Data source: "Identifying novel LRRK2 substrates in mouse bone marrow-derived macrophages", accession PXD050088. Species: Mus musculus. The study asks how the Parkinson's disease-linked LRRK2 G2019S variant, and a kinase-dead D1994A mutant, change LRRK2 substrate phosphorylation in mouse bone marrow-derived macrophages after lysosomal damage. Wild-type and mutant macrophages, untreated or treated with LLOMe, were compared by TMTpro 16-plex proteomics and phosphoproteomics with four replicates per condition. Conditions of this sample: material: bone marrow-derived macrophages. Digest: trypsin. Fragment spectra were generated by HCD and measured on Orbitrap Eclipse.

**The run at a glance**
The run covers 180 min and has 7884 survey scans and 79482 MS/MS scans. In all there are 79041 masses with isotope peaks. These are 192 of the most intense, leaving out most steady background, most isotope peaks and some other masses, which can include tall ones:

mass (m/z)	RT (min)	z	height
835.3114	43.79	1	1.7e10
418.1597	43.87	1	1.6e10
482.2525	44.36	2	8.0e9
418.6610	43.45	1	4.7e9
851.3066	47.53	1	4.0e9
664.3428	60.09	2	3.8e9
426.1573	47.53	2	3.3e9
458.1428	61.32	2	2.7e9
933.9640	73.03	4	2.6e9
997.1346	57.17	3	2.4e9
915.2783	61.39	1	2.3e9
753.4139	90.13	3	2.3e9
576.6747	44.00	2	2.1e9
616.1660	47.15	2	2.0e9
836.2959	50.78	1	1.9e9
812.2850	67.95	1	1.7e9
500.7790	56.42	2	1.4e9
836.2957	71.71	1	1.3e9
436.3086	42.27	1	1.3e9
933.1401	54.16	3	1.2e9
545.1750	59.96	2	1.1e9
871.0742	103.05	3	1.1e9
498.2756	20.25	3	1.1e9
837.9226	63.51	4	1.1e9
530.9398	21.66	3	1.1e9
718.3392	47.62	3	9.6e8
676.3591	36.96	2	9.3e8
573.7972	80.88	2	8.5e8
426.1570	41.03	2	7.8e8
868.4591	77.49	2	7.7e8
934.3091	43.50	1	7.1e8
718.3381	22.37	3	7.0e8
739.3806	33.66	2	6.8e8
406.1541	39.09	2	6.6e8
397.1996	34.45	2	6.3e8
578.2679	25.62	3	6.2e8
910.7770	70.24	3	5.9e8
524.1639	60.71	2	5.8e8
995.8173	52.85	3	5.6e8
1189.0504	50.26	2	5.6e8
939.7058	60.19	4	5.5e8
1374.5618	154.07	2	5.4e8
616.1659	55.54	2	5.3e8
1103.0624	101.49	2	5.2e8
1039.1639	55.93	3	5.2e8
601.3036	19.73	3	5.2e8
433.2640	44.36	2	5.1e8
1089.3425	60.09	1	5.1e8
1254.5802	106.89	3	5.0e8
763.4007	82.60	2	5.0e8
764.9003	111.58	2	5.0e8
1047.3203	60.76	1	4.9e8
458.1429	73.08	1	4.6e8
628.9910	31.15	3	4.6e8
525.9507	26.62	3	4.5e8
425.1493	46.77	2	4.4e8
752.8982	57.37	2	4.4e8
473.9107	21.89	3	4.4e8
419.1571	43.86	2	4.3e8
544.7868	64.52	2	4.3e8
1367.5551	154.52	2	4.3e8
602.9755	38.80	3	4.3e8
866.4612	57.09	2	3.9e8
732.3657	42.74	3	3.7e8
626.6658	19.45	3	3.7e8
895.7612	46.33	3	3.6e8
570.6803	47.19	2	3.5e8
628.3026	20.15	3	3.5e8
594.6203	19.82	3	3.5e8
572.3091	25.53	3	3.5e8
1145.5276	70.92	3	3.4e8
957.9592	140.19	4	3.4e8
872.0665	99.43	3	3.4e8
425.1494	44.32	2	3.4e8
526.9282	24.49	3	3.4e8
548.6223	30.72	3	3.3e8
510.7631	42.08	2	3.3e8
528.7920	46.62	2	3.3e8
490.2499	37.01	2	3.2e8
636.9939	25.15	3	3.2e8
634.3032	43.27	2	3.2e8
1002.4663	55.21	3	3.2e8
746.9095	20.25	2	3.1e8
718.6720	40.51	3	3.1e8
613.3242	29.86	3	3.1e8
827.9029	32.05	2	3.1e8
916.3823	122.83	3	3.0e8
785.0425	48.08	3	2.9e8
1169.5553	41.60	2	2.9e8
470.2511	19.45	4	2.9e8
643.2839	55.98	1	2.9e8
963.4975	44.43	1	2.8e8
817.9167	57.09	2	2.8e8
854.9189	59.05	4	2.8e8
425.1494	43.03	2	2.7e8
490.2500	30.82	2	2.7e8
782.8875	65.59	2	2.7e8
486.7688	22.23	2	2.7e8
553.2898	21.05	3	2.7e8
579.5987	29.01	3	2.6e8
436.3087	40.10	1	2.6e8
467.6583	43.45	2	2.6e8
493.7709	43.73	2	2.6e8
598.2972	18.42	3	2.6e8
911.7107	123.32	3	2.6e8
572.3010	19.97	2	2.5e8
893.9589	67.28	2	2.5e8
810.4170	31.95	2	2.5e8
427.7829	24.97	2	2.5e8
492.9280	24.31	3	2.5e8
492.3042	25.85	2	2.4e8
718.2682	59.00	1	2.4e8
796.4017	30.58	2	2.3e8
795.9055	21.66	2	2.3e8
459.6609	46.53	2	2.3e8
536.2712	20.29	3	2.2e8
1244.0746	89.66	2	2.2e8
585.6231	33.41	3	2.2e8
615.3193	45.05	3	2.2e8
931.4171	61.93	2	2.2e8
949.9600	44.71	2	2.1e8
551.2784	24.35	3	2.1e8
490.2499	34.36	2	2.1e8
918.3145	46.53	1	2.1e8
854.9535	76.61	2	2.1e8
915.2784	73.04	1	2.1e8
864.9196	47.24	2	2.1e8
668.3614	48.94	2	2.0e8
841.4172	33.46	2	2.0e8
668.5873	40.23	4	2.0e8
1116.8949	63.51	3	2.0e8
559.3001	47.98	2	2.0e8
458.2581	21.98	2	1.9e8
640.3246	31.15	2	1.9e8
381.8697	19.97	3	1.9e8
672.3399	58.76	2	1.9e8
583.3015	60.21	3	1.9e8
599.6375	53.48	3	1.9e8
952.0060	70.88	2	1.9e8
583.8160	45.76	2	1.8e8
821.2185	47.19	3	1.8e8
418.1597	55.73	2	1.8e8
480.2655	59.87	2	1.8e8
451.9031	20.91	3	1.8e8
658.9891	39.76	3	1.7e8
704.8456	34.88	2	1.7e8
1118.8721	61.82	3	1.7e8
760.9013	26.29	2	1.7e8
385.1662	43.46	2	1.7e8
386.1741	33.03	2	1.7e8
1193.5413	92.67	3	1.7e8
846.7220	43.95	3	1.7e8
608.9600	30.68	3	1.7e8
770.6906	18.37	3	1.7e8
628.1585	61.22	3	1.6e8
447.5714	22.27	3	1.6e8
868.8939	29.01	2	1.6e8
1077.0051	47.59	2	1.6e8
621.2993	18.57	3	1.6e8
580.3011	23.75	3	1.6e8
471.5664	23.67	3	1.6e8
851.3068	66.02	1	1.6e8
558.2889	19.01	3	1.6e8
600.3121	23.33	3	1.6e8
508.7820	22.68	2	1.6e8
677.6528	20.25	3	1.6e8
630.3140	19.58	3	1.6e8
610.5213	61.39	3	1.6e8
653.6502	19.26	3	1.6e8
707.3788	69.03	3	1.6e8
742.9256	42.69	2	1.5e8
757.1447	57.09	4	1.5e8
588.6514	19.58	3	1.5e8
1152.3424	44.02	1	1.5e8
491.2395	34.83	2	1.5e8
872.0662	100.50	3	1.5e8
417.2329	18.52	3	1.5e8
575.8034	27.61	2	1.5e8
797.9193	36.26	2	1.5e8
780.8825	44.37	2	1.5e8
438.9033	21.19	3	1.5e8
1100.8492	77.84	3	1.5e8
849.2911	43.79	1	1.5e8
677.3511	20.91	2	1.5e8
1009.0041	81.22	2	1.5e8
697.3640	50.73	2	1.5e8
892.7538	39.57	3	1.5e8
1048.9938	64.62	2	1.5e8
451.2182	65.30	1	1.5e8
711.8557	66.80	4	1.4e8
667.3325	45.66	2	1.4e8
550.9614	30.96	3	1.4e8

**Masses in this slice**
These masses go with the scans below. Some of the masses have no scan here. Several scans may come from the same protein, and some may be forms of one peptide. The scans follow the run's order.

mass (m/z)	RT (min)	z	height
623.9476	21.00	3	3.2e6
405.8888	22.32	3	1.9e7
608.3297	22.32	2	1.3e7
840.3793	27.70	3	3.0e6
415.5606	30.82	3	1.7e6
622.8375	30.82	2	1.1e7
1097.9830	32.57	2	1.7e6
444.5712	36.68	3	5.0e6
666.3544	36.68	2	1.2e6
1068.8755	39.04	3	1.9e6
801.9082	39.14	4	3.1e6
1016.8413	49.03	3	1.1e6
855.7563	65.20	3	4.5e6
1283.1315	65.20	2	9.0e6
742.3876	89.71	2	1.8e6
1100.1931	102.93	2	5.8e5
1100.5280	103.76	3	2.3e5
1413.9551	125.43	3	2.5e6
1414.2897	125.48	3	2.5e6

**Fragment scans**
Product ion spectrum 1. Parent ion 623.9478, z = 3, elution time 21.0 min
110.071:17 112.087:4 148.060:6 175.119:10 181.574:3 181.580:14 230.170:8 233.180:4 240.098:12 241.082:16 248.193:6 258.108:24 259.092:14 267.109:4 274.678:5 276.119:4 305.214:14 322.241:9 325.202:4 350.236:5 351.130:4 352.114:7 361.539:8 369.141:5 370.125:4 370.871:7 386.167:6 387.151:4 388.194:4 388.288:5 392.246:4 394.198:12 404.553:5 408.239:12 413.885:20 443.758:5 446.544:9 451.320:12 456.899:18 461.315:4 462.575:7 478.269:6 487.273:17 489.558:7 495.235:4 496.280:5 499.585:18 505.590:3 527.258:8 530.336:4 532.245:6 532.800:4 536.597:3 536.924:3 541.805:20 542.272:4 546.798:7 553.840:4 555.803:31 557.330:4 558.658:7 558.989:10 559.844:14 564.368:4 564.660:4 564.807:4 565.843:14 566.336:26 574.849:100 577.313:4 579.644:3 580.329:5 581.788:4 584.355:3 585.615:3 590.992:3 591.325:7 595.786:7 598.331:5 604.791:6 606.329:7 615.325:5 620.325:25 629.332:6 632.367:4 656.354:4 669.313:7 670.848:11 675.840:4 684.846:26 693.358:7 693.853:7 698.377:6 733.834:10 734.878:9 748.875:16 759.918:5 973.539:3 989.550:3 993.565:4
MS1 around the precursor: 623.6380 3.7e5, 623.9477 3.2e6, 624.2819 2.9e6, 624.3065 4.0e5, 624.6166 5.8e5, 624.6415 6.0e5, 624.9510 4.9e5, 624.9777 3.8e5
Assignment: (tmtpro)-SRTPS(ph)ASHEEQQE
Estimated confidence: good
Runners-up: none in contention
From: Small glutamine-rich tetratricopeptide repeat-containing protein alpha (Sgta, Q8BJU0)
Fragment assignments: 148.060 is y1 | 276.119 is y2 | 392.246 is b1 | 274.678 is b2^2+ | 325.202 is b3^2+ | 604.791 is b8^2+ | 669.313 is b9^2+ | 733.834 is b10^2+ | 258.108 is y2-H2O | 259.092 is y2-NH3 | 386.167 is y3-H2O | 387.151 is y3-NH3 | 530.336 is b2-H2O | 632.367 is b3-NH3 | 408.239 is b5-H3PO4^2+ | 443.758 is b6-H3PO4^2+ | 973.539 is b7-H3PO4 | 487.273 is b7-H3PO4^2+ | 527.258 is b7-H2O^2+ | 555.803 is b8-H3PO4^2+ | 595.786 is b8-H2O^2+ | 620.325 is b9-H3PO4^2+ | 684.846 is b10-H3PO4^2+ | 748.875 is b11-H3PO4^2+ | 110.071 is imm. H | 112.087 is imm. R-NH3 | 305.214 is cleaved tag

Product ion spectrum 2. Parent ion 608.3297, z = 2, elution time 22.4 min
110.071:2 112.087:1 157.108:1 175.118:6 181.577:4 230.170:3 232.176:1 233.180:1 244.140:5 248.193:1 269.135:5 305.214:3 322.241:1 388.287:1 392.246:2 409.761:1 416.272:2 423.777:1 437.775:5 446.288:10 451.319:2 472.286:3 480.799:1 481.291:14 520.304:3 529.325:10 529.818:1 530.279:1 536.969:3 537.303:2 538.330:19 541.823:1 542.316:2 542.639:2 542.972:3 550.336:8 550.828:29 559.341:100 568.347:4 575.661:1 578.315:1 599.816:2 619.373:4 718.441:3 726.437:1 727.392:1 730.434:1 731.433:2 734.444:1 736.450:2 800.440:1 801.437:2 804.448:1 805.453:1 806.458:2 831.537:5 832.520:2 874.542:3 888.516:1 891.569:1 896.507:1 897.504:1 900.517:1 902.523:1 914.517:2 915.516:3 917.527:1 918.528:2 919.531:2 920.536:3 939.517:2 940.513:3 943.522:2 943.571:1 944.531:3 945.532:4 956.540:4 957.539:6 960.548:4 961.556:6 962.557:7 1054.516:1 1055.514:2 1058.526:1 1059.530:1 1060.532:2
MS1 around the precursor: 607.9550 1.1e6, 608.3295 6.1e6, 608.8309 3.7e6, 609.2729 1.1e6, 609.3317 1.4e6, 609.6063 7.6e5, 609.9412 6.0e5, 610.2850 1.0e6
Assignment: (tmtpro)-SQVVRS(ph)R
Estimated confidence: firm
Runners-up: none in contention
From: Small glutamine-rich tetratricopeptide repeat-containing protein alpha (Sgta, Q8BJU0)
Fragment assignments: 175.118 is y1 | 392.246 is b1 | 520.304 is b2 | 619.373 is b3 | 718.441 is b4 | 874.542 is b5 | 437.775 is b5^2+ | 157.108 is y1-H2O | 244.140 is y2-H3PO4 | 726.437 is y6-H3PO4 | 943.571 is b6-H3PO4 | 472.286 is b6-H3PO4^2+ | 559.341 is prec-H3PO4^2+ | 599.816 is prec-NH3^2+ | 112.087 is imm. R-NH3 | 305.214 is cleaved tag

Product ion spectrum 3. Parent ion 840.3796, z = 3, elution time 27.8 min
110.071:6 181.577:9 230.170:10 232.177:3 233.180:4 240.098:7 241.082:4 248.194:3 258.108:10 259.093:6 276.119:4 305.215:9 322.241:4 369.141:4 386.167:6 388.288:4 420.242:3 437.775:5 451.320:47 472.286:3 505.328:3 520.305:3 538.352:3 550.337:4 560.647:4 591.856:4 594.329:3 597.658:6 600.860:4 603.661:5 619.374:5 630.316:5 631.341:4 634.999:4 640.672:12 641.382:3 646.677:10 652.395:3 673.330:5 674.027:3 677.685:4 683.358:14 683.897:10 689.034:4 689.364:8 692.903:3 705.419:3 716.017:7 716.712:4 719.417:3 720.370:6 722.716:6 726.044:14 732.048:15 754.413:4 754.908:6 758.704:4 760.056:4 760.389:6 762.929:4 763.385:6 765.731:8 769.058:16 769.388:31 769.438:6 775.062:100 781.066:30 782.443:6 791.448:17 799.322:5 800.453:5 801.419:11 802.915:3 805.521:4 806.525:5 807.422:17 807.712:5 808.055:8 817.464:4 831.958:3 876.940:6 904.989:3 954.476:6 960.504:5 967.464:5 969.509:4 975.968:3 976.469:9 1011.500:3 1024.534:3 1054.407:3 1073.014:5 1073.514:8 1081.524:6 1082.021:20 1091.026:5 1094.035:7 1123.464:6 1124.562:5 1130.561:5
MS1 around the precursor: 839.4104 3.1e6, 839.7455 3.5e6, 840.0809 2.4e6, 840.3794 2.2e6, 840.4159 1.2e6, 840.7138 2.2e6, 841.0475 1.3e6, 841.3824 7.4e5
Against scan 2, this peptide measures about 1303.47 Da heavier. Shared peaks include that scan's b2, b3 and b5^2+.
Assignment: (tmtpro)-SQVVRS(ph)RTPSAS(ph)HEEQQE
Estimated confidence: fair
Runners-up: (tmtpro)-SQVVRSRT(ph)PSAS(ph)HEEQQE [speculative]; (tmtpro)-SQVVRS(ph)RTPS(ph)ASHEEQQE [speculative]
Too few site-determining ions to place the modification firmly.
From: Small glutamine-rich tetratricopeptide repeat-containing protein alpha (Sgta, Q8BJU0)
Fragment assignments for the first candidate: 276.119 is y2 | 799.322 is y6 | 520.305 is b2 | 619.374 is b3 | 437.775 is b5^2+ | 258.108 is y2-H2O | 259.093 is y2-NH3 | 386.167 is y3-H2O | 1123.464 is y10-H3PO4 | 472.286 is b6-H3PO4^2+ | 550.337 is b7-H3PO4^2+ | 600.860 is b8-H3PO4^2+ | 689.364 is b9-H2O^2+ | 692.903 is b10-H3PO4^2+ | 1073.514 is b16-H3PO4^2+ | 110.071 is imm. H | 305.215 is cleaved tag

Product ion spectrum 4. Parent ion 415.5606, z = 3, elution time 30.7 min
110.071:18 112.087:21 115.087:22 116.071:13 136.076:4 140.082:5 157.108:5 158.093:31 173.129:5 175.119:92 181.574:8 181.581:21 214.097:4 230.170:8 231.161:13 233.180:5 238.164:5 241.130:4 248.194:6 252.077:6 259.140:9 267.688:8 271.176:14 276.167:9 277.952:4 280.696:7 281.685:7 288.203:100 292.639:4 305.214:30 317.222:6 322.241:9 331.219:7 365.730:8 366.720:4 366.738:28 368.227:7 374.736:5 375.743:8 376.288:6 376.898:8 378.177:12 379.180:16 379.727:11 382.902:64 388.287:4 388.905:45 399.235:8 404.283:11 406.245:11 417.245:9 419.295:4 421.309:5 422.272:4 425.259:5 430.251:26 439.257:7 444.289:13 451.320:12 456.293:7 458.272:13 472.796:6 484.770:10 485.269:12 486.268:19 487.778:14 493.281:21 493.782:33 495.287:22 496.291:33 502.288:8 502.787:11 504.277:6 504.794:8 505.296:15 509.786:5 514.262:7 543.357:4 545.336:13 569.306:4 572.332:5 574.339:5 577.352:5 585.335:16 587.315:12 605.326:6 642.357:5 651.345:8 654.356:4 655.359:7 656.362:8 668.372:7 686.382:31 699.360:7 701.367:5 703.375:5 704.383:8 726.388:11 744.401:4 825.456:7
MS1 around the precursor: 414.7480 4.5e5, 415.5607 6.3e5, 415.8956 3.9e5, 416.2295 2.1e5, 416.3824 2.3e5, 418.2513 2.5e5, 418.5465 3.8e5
Assignment: (tmtpro)-RTVS(ph)EIR
Estimated confidence: firm
Runners-up: none in contention
From: Phospholipid-transporting ATPase IA (Atp8a1, P70704)
Fragment assignments: 175.119 is y1 | 288.203 is y2 | 417.245 is y3 | 231.161 is b1^2+ | 281.685 is b2^2+ | 331.219 is b3^2+ | 157.108 is y1-H2O | 158.093 is y1-NH3 | 271.176 is y2-NH3 | 399.235 is y3-H2O | 486.268 is y4-H3PO4 | 585.335 is y5-H3PO4 | 686.382 is y6-H3PO4 | 545.336 is b2-NH3 | 365.730 is b4-H3PO4^2+ | 430.251 is b5-H3PO4^2+ | 382.902 is prec-H3PO4^3+ | 112.087 is imm. R-NH3 | 305.214 is cleaved tag

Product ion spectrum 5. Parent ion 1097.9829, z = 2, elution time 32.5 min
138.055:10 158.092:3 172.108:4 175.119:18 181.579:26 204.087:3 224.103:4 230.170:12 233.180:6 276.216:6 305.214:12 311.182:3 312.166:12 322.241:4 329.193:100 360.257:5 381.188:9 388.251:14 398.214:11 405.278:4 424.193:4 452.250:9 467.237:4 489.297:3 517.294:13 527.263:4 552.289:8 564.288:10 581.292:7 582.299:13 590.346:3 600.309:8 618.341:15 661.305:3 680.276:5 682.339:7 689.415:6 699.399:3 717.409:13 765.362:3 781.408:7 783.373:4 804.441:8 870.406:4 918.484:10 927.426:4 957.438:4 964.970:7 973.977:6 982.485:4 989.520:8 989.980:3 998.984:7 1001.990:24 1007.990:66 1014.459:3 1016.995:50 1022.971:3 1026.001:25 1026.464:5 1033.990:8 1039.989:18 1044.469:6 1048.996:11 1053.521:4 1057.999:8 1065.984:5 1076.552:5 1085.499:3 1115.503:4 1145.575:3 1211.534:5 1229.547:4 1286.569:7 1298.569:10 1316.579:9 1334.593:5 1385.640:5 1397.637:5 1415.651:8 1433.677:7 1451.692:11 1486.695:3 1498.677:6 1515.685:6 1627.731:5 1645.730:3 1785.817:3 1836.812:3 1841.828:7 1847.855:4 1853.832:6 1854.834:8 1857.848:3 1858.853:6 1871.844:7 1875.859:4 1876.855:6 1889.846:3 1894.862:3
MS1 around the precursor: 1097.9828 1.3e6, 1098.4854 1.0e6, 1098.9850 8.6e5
Assignment: (tmtpro)-M(ox)ETVSNASSSSNPSS(ph)PGR
Estimated confidence: firm
Runners-up: none in contention
From: Sister chromatid cohesion protein PDS5 homolog B (Pds5b, Q4VA53)
Fragment assignments: 175.119 is y1 | 329.193 is y3 | 680.276 is y6 | 452.250 is b1 | 581.292 is b2 | 682.339 is b3 | 781.408 is b4 | 982.485 is b6 | 1053.521 is b7 | 1515.685 is b12 | 158.092 is y1-NH3 | 311.182 is y3-H2O | 312.166 is y3-NH3 | 398.214 is y4-H3PO4 | 582.299 is y6-H3PO4 | 783.373 is y8-H3PO4 | 870.406 is y9-H3PO4 | 957.438 is y10-H3PO4 | 1044.469 is y11-H3PO4 | 1115.503 is y12-H3PO4 | 1229.547 is y13-H3PO4 | 1316.579 is y14-H3PO4 | 1415.651 is y15-H3PO4 | 1645.730 is y17-H3PO4 | 517.294 is b2-CH4SO | 618.341 is b3-CH4SO | 717.409 is b4-CH4SO | 804.441 is b5-CH4SO | 918.484 is b6-CH4SO | 989.520 is b7-CH4SO | 1076.552 is b8-CH4SO | 1451.692 is b12-CH4SO | 1498.677 is b12-NH3 | 1048.996 is prec-H3PO4^2+ | 1065.984 is prec-CH4SO^2+ | 305.214 is cleaved tag

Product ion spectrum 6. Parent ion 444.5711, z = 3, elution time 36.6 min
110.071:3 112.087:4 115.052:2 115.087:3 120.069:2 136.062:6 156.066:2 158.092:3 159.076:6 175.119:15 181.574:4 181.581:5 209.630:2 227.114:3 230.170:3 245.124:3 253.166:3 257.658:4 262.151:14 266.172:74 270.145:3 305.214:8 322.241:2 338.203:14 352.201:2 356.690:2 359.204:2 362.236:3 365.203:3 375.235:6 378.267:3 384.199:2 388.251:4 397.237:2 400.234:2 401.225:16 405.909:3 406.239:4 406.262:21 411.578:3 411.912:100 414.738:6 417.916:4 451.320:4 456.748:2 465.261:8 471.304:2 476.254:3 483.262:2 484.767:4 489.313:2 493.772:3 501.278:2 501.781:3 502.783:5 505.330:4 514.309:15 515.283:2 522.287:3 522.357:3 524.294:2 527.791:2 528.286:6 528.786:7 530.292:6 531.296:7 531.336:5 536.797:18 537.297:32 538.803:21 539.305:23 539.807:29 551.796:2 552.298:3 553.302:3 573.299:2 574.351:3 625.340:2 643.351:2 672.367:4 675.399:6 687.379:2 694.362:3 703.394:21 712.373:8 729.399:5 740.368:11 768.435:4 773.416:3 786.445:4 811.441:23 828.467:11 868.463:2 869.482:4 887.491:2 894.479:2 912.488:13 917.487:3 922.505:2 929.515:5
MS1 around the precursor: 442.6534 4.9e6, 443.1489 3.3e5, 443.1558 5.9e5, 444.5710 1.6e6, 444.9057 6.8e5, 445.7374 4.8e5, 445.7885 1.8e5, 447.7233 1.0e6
Assignment: (tmtpro)-TVS(ph)EIRSR
Estimated confidence: firm
Runners-up: none in contention
From: Phospholipid-transporting ATPase IA (Atp8a1, P70704)
Fragment assignments: 175.119 is y1 | 262.151 is y2 | 209.630 is y3^2+ | 531.336 is y4 | 266.172 is y4^2+ | 406.262 is b1 | 505.330 is b2 | 158.092 is y1-NH3 | 245.124 is y2-NH3 | 401.225 is y3-NH3 | 514.309 is y4-NH3 | 257.658 is y4-NH3^2+ | 643.351 is y5-NH3 | 729.399 is y6-H3PO4 | 365.203 is y6-H3PO4^2+ | 828.467 is y7-H3PO4 | 414.738 is y7-H3PO4^2+ | 574.351 is b3-H3PO4 | 703.394 is b4-H3PO4 | 378.267 is a1 | 411.912 is prec-H3PO4^3+ | 112.087 is imm. R-NH3 | 305.214 is cleaved tag

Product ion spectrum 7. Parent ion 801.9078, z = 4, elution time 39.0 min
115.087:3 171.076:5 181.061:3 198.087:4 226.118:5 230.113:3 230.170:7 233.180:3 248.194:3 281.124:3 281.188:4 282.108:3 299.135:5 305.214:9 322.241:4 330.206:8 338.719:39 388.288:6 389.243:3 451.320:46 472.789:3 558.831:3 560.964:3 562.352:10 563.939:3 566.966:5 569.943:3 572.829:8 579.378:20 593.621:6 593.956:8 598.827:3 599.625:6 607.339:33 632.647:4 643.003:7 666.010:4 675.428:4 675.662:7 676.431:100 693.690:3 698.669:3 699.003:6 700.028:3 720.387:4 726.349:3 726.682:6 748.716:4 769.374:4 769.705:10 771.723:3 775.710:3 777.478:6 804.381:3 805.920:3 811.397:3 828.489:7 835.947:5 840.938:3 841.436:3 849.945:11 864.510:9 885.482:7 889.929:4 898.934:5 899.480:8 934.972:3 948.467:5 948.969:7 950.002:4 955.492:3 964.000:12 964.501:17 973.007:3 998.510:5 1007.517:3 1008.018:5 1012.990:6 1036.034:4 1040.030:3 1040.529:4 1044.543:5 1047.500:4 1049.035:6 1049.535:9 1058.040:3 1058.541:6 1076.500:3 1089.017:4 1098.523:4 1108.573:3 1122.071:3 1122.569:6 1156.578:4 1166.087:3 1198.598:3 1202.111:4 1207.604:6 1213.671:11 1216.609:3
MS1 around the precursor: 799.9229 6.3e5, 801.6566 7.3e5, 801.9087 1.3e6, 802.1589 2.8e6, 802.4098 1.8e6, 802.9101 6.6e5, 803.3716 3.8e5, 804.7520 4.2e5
Assignment: (tmtpro)-RAQQRAES(ph)PETSAVESTQSTPQK(tmtpro)
Estimated confidence: firm
Runners-up: none in contention
From: Sister chromatid cohesion protein PDS5 homolog B (Pds5b, Q4VA53)
Fragment assignments: 451.320 is y1 | 579.378 is y2 | 676.431 is y3 | 338.719 is y3^2+ | 777.478 is y4 | 389.243 is y4^2+ | 864.510 is y5 | 472.789 is b5^2+ | 572.829 is b7^2+ | 769.374 is b10^2+ | 898.934 is b13^2+ | 599.625 is b13^3+ | 948.467 is b14^2+ | 632.647 is b14^3+ | 1012.990 is b15^2+ | 675.662 is b15^3+ | 562.352 is y2-NH3 | 330.206 is y3-NH3^2+ | 1213.671 is b8-H3PO4 | 607.339 is b8-H3PO4^2+ | 720.387 is b10-H3PO4^2+ | 849.945 is b13-H3PO4^2+ | 889.929 is b13-H2O^2+ | 899.480 is b14-H3PO4^2+ | 964.000 is b15-H3PO4^2+ | 1007.517 is b16-H3PO4^2+ | 1047.500 is b16-H2O^2+ | 1058.040 is b17-H3PO4^2+ | 1098.523 is b17-NH3^2+ | 1122.071 is b18-H3PO4^2+ | 226.118 is internal PQ | 230.113 is internal TQ | 305.214 is cleaved tag | 948.969 is b14^2+ isotope | 964.501 is b15-H3PO4^2+ isotope | 1008.018 is b16-H3PO4^2+ isotope | 1058.541 is b17-H3PO4^2+ isotope | 1122.569 is b18-H3PO4^2+ isotope

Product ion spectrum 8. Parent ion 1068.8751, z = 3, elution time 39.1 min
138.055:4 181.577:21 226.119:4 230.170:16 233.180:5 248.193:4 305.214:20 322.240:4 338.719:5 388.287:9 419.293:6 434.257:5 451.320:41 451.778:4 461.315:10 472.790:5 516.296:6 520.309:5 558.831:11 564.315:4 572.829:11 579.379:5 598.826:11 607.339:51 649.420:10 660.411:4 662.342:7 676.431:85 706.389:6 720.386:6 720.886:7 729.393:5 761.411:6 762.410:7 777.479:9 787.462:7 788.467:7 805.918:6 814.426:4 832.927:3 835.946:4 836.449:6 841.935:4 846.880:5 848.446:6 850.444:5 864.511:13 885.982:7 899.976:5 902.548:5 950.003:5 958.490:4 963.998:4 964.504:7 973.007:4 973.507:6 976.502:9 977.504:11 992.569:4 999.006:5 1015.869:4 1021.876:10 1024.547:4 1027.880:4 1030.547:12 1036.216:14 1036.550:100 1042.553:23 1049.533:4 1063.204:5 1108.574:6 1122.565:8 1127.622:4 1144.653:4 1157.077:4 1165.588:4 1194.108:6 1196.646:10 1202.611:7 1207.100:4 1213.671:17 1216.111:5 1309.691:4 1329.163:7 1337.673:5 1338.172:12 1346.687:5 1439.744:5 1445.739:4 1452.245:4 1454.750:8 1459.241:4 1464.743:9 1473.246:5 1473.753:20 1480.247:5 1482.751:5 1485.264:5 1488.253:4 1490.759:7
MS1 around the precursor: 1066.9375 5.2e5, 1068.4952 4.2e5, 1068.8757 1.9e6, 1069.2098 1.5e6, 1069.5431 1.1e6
The same neutral mass as scan 7, at another charge and at about the same time. Recurring here: that scan's b5^2+, b7^2+, y1, y2, y3, y3^2+, y4 and y5.
Assignment: (tmtpro)-RAQQRAES(ph)PETSAVESTQSTPQK(tmtpro)
Estimated confidence: firm
Runners-up: none in contention
From: Sister chromatid cohesion protein PDS5 homolog B (Pds5b, Q4VA53)
Fragment assignments: 451.320 is y1 | 579.379 is y2 | 676.431 is y3 | 338.719 is y3^2+ | 777.479 is y4 | 864.511 is y5 | 992.569 is y6 | 1309.691 is y9 | 461.315 is b1 | 660.411 is b3 | 788.467 is b4 | 472.790 is b5^2+ | 1144.653 is b7 | 572.829 is b7^2+ | 1127.622 is b7-NH3 | 564.315 is b7-NH3^2+ | 1213.671 is b8-H3PO4 | 607.339 is b8-H3PO4^2+ | 720.386 is b10-H3PO4^2+ | 814.426 is b12-H3PO4^2+ | 963.998 is b15-H3PO4^2+ | 1165.588 is b19-H3PO4^2+ | 1216.111 is b20-H3PO4^2+ | 1036.216 is prec-H3PO4^3+ | 1063.204 is prec-NH3^3+ | 305.214 is cleaved tag | 720.886 is b10-H3PO4^2+ isotope | 964.504 is b15-H3PO4^2+ isotope

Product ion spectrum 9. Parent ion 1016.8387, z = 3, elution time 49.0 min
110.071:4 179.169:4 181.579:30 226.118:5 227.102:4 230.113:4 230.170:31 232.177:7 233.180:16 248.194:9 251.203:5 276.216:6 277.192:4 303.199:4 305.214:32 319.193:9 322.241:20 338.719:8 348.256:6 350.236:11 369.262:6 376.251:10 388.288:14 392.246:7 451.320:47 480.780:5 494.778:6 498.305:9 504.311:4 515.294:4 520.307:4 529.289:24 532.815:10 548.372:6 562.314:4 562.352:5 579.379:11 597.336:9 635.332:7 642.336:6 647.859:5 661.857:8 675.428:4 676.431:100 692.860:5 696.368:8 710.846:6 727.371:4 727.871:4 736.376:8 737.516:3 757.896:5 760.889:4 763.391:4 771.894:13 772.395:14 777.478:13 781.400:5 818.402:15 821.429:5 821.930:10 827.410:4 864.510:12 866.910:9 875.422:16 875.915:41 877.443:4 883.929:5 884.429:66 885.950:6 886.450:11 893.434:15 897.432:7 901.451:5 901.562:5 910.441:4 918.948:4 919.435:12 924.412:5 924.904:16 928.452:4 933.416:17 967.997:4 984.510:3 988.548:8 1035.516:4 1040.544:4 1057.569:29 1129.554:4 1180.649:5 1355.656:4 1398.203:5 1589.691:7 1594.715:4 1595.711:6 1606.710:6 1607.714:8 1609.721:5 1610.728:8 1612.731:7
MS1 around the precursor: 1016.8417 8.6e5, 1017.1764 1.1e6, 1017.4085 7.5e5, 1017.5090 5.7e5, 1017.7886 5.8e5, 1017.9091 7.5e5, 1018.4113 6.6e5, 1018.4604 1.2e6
Relative to scan 7, the neutral mass is about 156.11 Da lighter. Shared peaks include that scan's y1, y2, y3, y3^2+, y4 and y5. Moved by the same mass, divided by the ion's charge: scan 7's b7^2+ to 494.778 (b6^2+ here).
Assignment: (tmtpro)-AQQRAES(ph)PETSAVESTQSTPQK(tmtpro)
Estimated confidence: firm
Runners-up: none in contention
From: Sister chromatid cohesion protein PDS5 homolog B (Pds5b, Q4VA53)
Fragment assignments: 451.320 is y1 | 579.379 is y2 | 676.431 is y3 | 338.719 is y3^2+ | 777.478 is y4 | 864.510 is y5 | 1180.649 is y8 | 376.251 is b1 | 504.311 is b2 | 988.548 is b6 | 494.778 is b6^2+ | 562.352 is y2-NH3 | 696.368 is y10-NH3^2+ | 1057.569 is b7-H3PO4 | 529.289 is b7-H3PO4^2+ | 642.336 is b9-H3PO4^2+ | 692.860 is b10-H3PO4^2+ | 736.376 is b11-H3PO4^2+ | 771.894 is b12-H3PO4^2+ | 821.429 is b13-H3PO4^2+ | 885.950 is b14-H3PO4^2+ | 348.256 is a1 | 305.214 is cleaved tag | 772.395 is b12-H3PO4^2+ isotope | 821.930 is b13-H3PO4^2+ isotope | 886.450 is b14-H3PO4^2+ isotope

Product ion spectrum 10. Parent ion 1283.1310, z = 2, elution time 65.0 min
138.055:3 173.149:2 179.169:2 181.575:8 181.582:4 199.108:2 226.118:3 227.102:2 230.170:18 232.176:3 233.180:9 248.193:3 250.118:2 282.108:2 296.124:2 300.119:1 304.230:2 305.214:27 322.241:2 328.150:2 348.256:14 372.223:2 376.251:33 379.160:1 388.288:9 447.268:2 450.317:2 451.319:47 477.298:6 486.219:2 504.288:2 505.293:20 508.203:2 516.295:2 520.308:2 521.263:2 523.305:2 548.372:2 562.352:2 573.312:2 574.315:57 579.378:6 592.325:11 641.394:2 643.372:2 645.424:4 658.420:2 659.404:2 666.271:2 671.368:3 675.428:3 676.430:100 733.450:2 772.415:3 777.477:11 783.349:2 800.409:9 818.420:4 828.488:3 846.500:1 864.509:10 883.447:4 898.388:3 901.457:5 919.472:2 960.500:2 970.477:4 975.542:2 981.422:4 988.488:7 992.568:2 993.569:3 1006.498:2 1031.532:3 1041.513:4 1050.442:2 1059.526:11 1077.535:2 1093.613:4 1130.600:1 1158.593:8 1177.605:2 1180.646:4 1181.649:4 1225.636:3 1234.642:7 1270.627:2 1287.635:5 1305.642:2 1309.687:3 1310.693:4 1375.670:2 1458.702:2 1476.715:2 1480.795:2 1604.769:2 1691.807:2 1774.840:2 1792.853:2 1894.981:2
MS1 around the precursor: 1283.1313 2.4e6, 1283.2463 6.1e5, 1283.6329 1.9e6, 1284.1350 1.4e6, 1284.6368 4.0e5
Relative to scan 9, the neutral mass is about 483.25 Da lighter. The peaks in common include scan 9's b1, y1, y2, y3, y4, y5 and y8. Shifted by that mass: scan 9's b6 to 505.293 (b2 here).
Assignment: (tmtpro)-AES(ph)PETSAVESTQSTPQK(tmtpro)
Estimated confidence: fair
Runners-up: (tmtpro)-AESPETS(ph)AVESTQSTPQK(tmtpro) [speculative]
Too few site-determining ions to place the modification firmly.
From: Sister chromatid cohesion protein PDS5 homolog B (Pds5b, Q4VA53)
Fragment assignments for the first candidate: 451.319 is y1 | 579.378 is y2 | 676.430 is y3 | 777.477 is y4 | 864.509 is y5 | 992.568 is y6 | 1093.613 is y7 | 1180.646 is y8 | 1309.687 is y9 | 376.251 is b1 | 505.293 is b2 | 898.388 is b5 | 562.352 is y2-NH3 | 658.420 is y3-H2O | 659.404 is y3-NH3 | 846.500 is y5-H2O | 975.542 is y6-NH3 | 574.315 is b3-H3PO4 | 671.368 is b4-H3PO4 | 800.409 is b5-H3PO4 | 901.457 is b6-H3PO4 | 981.422 is b6-H2O | 988.488 is b7-H3PO4 | 1059.526 is b8-H3PO4 | 1158.593 is b9-H3PO4 | 1287.635 is b10-H3PO4 | 348.256 is a1 | 477.298 is a2 | 199.108 is internal TP | 226.118 is internal PQ | 227.102 is internal PE | 328.150 is internal PET | 486.219 is internal PETSA | 305.214 is cleaved tag | 993.569 is y6 isotope | 1181.649 is y8 isotope | 1310.693 is y9 isotope

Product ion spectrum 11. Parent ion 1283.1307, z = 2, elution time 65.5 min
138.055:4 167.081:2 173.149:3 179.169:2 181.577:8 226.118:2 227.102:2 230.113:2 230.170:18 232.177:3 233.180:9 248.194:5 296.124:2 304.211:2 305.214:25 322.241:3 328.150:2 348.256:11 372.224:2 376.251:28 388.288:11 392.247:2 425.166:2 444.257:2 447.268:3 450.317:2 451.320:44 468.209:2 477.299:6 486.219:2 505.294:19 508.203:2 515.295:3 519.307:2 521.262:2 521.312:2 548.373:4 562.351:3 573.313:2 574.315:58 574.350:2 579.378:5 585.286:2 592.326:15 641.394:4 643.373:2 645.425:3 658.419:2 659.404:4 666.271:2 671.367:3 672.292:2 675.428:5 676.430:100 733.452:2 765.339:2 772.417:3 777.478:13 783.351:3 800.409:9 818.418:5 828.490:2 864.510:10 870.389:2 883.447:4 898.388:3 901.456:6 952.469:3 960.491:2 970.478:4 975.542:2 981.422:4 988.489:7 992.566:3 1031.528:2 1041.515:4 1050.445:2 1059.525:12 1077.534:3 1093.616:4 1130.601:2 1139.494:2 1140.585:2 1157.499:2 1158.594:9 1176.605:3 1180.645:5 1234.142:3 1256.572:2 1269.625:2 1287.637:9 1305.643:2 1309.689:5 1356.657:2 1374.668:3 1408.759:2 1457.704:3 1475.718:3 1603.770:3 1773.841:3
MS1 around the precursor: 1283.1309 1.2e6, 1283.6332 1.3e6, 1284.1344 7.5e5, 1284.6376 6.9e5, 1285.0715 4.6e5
Against scan 9, the neutral mass is about 483.25 Da lighter. Shared peaks include scan 9's b1, y1, y2, y3, y4, y5 and y8. Moved by the same mass: scan 9's b6 to 505.294 (b2 here).
Assignment: (tmtpro)-AES(ph)PETSAVESTQSTPQK(tmtpro)
Estimated confidence: firm
Runners-up: none in contention
From: Sister chromatid cohesion protein PDS5 homolog B (Pds5b, Q4VA53)
Fragment assignments: 451.320 is y1 | 579.378 is y2 | 676.430 is y3 | 777.478 is y4 | 864.510 is y5 | 992.566 is y6 | 1093.616 is y7 | 1180.645 is y8 | 1309.689 is y9 | 1408.759 is y10 | 376.251 is b1 | 505.294 is b2 | 672.292 is b3 | 898.388 is b5 | 1157.499 is b8 | 1256.572 is b9 | 562.351 is y2-NH3 | 658.419 is y3-H2O | 659.404 is y3-NH3 | 975.542 is y6-NH3 | 574.315 is b3-H3PO4 | 671.367 is b4-H3PO4 | 800.409 is b5-H3PO4 | 901.456 is b6-H3PO4 | 981.422 is b6-H2O | 988.489 is b7-H3PO4 | 1059.525 is b8-H3PO4 | 1139.494 is b8-H2O | 1158.594 is b9-H3PO4 | 1287.637 is b10-H3PO4 | 1374.668 is b11-H3PO4 | 1475.718 is b12-H3PO4 | 1603.770 is b13-H3PO4 | 348.256 is a1 | 477.299 is a2 | 870.389 is a5 | 1234.142 is prec-H3PO4^2+ | 226.118 is internal PQ | 227.102 is internal PE | 230.113 is internal TQ | 328.150 is internal PET | 486.219 is internal PETSA | 585.286 is internal PETSAV | 305.214 is cleaved tag

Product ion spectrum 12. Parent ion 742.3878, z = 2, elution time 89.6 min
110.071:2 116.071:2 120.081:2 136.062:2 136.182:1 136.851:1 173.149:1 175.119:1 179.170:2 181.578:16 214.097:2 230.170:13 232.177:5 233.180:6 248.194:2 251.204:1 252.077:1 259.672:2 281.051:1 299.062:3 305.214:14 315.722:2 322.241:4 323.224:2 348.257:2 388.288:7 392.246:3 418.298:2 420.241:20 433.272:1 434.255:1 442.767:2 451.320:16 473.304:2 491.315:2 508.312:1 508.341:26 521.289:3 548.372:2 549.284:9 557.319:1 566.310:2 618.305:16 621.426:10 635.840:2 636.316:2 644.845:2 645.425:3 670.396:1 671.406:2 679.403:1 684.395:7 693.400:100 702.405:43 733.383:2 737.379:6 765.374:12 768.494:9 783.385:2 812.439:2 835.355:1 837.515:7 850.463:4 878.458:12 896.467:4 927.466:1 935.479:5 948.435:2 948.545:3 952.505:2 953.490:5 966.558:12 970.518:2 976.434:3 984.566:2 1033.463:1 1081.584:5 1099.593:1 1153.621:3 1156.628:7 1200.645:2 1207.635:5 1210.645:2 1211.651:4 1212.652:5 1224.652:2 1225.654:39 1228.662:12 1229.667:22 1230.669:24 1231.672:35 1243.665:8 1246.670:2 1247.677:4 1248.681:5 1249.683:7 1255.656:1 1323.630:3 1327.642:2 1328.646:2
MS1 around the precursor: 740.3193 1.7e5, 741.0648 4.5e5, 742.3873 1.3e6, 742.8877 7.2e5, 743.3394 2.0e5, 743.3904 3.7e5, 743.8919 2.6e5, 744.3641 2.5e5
Assignment: (tmtpro)-DES(ph)FLGK(tmtpro)
Estimated confidence: firm
Runners-up: none in contention
From: Beta-parvin (Parvb, Q9ES46)
Fragment assignments: 451.320 is y1 | 508.341 is y2 | 621.426 is y3 | 768.494 is y4 | 420.241 is b1 | 549.284 is b2 | 976.434 is b5 | 1033.463 is b6 | 491.315 is y2-NH3 | 837.515 is y5-H3PO4 | 966.558 is y6-H3PO4 | 618.305 is b3-H3PO4 | 765.374 is b4-H3PO4 | 878.458 is b5-H3PO4 | 392.246 is a1 | 521.289 is a2 | 948.435 is a5 | 693.400 is prec-H3PO4^2+ | 733.383 is prec-H2O^2+ | 120.081 is imm. F | 305.214 is cleaved tag

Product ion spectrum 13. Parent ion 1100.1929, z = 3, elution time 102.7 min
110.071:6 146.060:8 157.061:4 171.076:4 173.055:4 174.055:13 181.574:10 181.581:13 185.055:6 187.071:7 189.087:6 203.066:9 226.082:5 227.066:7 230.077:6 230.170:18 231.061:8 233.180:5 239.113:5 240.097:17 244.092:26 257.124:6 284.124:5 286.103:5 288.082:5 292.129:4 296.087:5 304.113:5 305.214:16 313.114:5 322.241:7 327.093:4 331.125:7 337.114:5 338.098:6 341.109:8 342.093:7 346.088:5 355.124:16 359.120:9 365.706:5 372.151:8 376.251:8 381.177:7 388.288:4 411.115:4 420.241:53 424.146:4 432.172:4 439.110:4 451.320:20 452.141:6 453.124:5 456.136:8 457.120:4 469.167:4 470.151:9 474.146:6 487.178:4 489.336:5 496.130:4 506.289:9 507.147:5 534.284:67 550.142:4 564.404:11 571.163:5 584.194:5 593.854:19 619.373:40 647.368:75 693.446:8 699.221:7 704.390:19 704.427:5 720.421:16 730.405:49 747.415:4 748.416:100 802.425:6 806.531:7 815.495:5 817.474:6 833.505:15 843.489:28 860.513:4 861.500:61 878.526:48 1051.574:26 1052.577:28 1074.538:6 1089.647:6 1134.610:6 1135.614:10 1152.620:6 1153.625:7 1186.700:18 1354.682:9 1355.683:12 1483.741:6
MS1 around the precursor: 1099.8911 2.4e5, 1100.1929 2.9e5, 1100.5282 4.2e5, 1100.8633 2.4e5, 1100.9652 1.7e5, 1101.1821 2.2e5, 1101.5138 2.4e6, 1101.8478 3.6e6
Assignment: (tmtpro)-ALS(ph)EDSGQTSDSSTSSTSPPADIELK(tmtpro)
Estimated confidence: tentative
Runners-up: (tmtpro)-ALSEDS(ph)GQTSDSSTSSTSPPADIELK(tmtpro) [speculative]
Too few site-determining ions to place the modification firmly.
From: Formyl peptide receptor 2 (Fpr2, O88536)
Fragment assignments for the first candidate: 451.320 is y1 | 564.404 is y2 | 693.446 is y3 | 806.531 is y4 | 1089.647 is y7 | 1186.700 is y8 | 593.854 is y8^2+ | 376.251 is b1 | 489.336 is b2 | 802.425 is b5-H3PO4 | 1074.538 is b8-H3PO4 | 305.214 is cleaved tag

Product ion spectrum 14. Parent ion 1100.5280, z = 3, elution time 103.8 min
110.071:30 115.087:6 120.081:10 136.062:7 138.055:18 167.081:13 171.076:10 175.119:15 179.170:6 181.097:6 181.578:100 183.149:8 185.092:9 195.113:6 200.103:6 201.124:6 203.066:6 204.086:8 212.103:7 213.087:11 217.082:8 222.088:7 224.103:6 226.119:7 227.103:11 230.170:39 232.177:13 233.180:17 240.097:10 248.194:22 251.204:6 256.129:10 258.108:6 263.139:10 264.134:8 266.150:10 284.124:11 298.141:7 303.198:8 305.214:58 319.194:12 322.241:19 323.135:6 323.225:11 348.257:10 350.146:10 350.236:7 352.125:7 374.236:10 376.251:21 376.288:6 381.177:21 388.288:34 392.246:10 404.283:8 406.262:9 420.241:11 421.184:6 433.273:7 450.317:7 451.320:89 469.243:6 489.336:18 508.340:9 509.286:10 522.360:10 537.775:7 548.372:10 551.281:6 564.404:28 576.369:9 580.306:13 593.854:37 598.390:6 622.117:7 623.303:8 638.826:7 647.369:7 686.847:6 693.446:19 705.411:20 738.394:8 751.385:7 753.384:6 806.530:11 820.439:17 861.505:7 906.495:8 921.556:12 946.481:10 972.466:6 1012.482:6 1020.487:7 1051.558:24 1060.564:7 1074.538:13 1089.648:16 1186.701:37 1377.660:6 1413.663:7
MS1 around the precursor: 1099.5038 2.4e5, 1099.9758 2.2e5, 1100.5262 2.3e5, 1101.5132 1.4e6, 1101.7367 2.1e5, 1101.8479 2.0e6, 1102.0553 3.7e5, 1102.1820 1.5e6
Assignment: (tmtpro)-ALSEDS(ph)GQTSDSSTSSTSPPADIELK(tmtpro) with an M+1 precursor
Estimated confidence: firm
Runners-up: none in contention
From: Formyl peptide receptor 2 (Fpr2, O88536)
Fragment assignments: 451.320 is y1 | 564.404 is y2 | 693.446 is y3 | 806.530 is y4 | 921.556 is y5 | 1089.648 is y7 | 1186.701 is y8 | 593.854 is y8^2+ | 376.251 is b1 | 489.336 is b2 | 576.369 is b3 | 705.411 is b4 | 820.439 is b5 | 946.481 is b7-H3PO4 | 1074.538 is b8-H3PO4 | 348.257 is a1 | 548.372 is a3 | 266.150 is internal PPA | 284.124 is internal PAD | 381.177 is internal PPAD | 623.303 is internal PPADIE | 305.214 is cleaved tag

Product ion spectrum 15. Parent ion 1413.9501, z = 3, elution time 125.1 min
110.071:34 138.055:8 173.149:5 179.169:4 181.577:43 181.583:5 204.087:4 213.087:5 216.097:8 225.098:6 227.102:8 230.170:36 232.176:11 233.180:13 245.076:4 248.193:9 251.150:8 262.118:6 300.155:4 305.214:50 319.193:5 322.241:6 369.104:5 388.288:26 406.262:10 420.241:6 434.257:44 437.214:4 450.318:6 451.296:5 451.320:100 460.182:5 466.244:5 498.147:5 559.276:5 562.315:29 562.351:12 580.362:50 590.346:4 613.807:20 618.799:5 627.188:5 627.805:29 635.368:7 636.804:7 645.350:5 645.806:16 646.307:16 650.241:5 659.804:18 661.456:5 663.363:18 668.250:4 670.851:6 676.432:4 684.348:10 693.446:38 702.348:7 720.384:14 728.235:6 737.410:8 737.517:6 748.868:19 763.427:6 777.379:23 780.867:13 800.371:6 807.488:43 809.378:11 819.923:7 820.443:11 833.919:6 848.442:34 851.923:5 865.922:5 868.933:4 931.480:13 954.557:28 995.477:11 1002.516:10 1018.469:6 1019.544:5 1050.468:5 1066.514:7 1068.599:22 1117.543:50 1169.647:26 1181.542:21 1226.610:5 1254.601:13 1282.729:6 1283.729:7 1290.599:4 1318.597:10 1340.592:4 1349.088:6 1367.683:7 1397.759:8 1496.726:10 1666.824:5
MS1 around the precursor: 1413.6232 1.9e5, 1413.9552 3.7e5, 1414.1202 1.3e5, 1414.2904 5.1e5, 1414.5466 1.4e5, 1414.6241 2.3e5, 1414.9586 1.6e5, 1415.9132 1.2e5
Assignment: (tmtpro)-EQTGQM(ox)ADHLEGLS(ph)S(ph)DDEETSTDITNFNLEK(tmtpro) with an M+1 precursor
Estimated confidence: speculative
Runners-up: (tmtpro)-EQTGQM(ox)ADHLEGLSS(ph)DDEETS(ph)TDITNFNLEK(tmtpro) with an M+1 precursor [speculative]; (tmtpro)-EQTGQM(ox)ADHLEGLSS(ph)DDEET(ph)STDITNFNLEK(tmtpro) with an M+1 precursor [speculative]; (tmtpro)-EQTGQM(ox)ADHLEGLSSDDEET(ph)S(ph)TDITNFNLEK(tmtpro) with an M+1 precursor [speculative]
Too few site-determining ions to place the modification firmly.
From: PAX3- and PAX7-binding protein 1 (Paxbp1, P58501), if the peptide is right
Fragment assignments for the first candidate: 451.320 is y1 | 580.362 is y2 | 693.446 is y3 | 807.488 is y4 | 954.557 is y5 | 1068.599 is y6 | 1169.647 is y7 | 1282.729 is y8 | 1397.759 is y9 | 434.257 is b1 | 562.315 is b2 | 663.363 is b3 | 720.384 is b4 | 848.442 is b5 | 995.477 is b6 | 1066.514 is b7 | 1181.542 is b8 | 1318.597 is b9 | 659.804 is b9^2+ | 780.867 is b11^2+ | 809.378 is b12^2+ | 865.922 is b13^2+ | 562.351 is y2-H2O | 645.350 is b3-H2O | 931.480 is b6-CH4SO | 1002.516 is b7-CH4SO | 1117.543 is b8-CH4SO | 1254.601 is b9-CH4SO | 1367.683 is b10-CH4SO | 1496.726 is b11-CH4SO | 800.371 is b12-H2O^2+ | 1666.824 is b13-CH4SO | 406.262 is a1 | 635.368 is a3 | 820.443 is a5 | 1290.599 is a9 | 216.097 is internal TN | 245.076 is internal DE | 251.150 is internal HL | 262.118 is internal NF | 300.155 is internal LEG | 437.214 is internal ADHL | 110.071 is imm. H | 305.214 is cleaved tag | 1283.729 is y8 isotope

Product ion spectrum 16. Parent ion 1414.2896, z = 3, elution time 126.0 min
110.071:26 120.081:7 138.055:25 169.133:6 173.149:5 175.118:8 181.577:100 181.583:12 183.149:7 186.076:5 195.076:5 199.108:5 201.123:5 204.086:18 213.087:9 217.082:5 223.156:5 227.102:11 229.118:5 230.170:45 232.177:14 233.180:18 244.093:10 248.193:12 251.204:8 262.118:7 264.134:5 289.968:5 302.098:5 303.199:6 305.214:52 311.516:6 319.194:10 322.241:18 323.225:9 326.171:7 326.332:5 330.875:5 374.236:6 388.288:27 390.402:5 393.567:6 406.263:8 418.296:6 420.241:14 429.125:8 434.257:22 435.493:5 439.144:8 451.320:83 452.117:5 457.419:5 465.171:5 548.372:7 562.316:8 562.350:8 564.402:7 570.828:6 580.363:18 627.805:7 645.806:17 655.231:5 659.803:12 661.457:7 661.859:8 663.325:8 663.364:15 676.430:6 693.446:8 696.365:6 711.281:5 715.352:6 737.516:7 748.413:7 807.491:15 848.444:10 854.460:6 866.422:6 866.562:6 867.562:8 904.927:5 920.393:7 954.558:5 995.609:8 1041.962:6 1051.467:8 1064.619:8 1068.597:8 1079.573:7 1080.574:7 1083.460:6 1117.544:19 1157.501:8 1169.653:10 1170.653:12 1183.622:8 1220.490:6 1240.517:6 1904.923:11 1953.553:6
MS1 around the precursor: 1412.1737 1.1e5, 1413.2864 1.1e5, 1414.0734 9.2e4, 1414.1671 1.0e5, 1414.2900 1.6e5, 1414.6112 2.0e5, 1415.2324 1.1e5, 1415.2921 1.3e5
Assignment: (tmtpro)-EQTGQM(ox)ADHLEGLS(ph)S(ph)DDEETSTDITNFNLEK(tmtpro) with an M+2 precursor
Estimated confidence: speculative
Runners-up: (tmtpro)-EQTGQM(ox)ADHLEGLSS(ph)DDEETS(ph)TDITNFNLEK(tmtpro) with an M+2 precursor [speculative]; (tmtpro)-EQTGQM(ox)ADHLEGLSSDDEETS(ph)T(ph)DITNFNLEK(tmtpro) with an M+2 precursor [speculative]; (tmtpro)-EQTGQM(ox)ADHLEGLS(ph)SDDEETS(ph)TDITNFNLEK(tmtpro) with an M+2 precursor [speculative]
Too few site-determining ions to place the modification firmly.
From: PAX3- and PAX7-binding protein 1 (Paxbp1, P58501), if the peptide is right
Fragment assignments for the first candidate: 451.320 is y1 | 580.363 is y2 | 693.446 is y3 | 807.491 is y4 | 954.558 is y5 | 1068.597 is y6 | 1169.653 is y7 | 434.257 is b1 | 562.316 is b2 | 663.364 is b3 | 848.444 is b5 | 659.803 is b9^2+ | 562.350 is y2-H2O | 1117.544 is b8-CH4SO | 406.263 is a1 | 110.071 is imm. H | 120.081 is imm. F | 305.214 is cleaved tag | 1170.653 is y7 isotope

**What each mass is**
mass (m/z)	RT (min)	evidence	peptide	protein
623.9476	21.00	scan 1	(tmtpro)-SRTPS(ph)ASHEEQQE	Sgta
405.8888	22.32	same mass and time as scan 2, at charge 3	(tmtpro)-SQVVRS(ph)R	Sgta
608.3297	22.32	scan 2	(tmtpro)-SQVVRS(ph)R	Sgta
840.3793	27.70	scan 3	(tmtpro)-SQVVRS(ph)RTPSAS(ph)HEEQQE (site uncertain)	Sgta
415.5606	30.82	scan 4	(tmtpro)-RTVS(ph)EIR	Atp8a1
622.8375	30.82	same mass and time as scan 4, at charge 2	(tmtpro)-RTVS(ph)EIR	Atp8a1
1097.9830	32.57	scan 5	(tmtpro)-M(ox)ETVSNASSSSNPSS(ph)PGR	Pds5b
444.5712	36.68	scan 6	(tmtpro)-TVS(ph)EIRSR	Atp8a1
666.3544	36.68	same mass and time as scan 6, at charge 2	(tmtpro)-TVS(ph)EIRSR	Atp8a1
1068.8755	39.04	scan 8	(tmtpro)-RAQQRAES(ph)PETSAVESTQSTPQK(tmtpro)	Pds5b
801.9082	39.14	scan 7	(tmtpro)-RAQQRAES(ph)PETSAVESTQSTPQK(tmtpro)	Pds5b
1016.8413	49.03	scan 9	(tmtpro)-AQQRAES(ph)PETSAVESTQSTPQK(tmtpro)	Pds5b
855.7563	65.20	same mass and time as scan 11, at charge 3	(tmtpro)-AES(ph)PETSAVESTQSTPQK(tmtpro)	Pds5b
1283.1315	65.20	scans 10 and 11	(tmtpro)-AES(ph)PETSAVESTQSTPQK(tmtpro)	Pds5b
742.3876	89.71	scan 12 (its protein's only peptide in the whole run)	(tmtpro)-DES(ph)FLGK(tmtpro)	Parvb (rests on one peptide)
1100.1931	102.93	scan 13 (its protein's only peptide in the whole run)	(tmtpro)-ALS(ph)EDSGQTSDSSTSSTSPPADIELK(tmtpro) (site uncertain)	Fpr2 (rests on one peptide)
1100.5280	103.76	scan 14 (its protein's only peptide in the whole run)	(tmtpro)-ALSEDS(ph)GQTSDSSTSSTSPPADIELK(tmtpro) with an M+1 precursor	Fpr2 (rests on one peptide)
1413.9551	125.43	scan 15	(tmtpro)-EQTGQM(ox)ADHLEGLS(ph)S(ph)DDEETSTDITNFNLEK(tmtpro) with an M+1 precursor (only a guess)	Paxbp1, if the peptide is right
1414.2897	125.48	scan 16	(tmtpro)-EQTGQM(ox)ADHLEGLS(ph)S(ph)DDEETSTDITNFNLEK(tmtpro) with an M+2 precursor (only a guess)	Paxbp1, if the peptide is right

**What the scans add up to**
- Scans 1, 2 and 3: 3 peptides of Small glutamine-rich tetratricopeptide repeat-containing protein alpha (Sgta, Q8BJU0). These scans cover residues 298-315 of its 315 residues.
- Scans 4 and 6: 2 peptides of Phospholipid-transporting ATPase IA (Atp8a1, P70704). These scans cover residues 6-14 of its 1164 residues.
- Scans 5, 7, 8, 9, 10 and 11: 4 peptides of Sister chromatid cohesion protein PDS5 homolog B (Pds5b, Q4VA53). These scans cover residues 1152-1169 and 1349-1371 of its 1446 residues.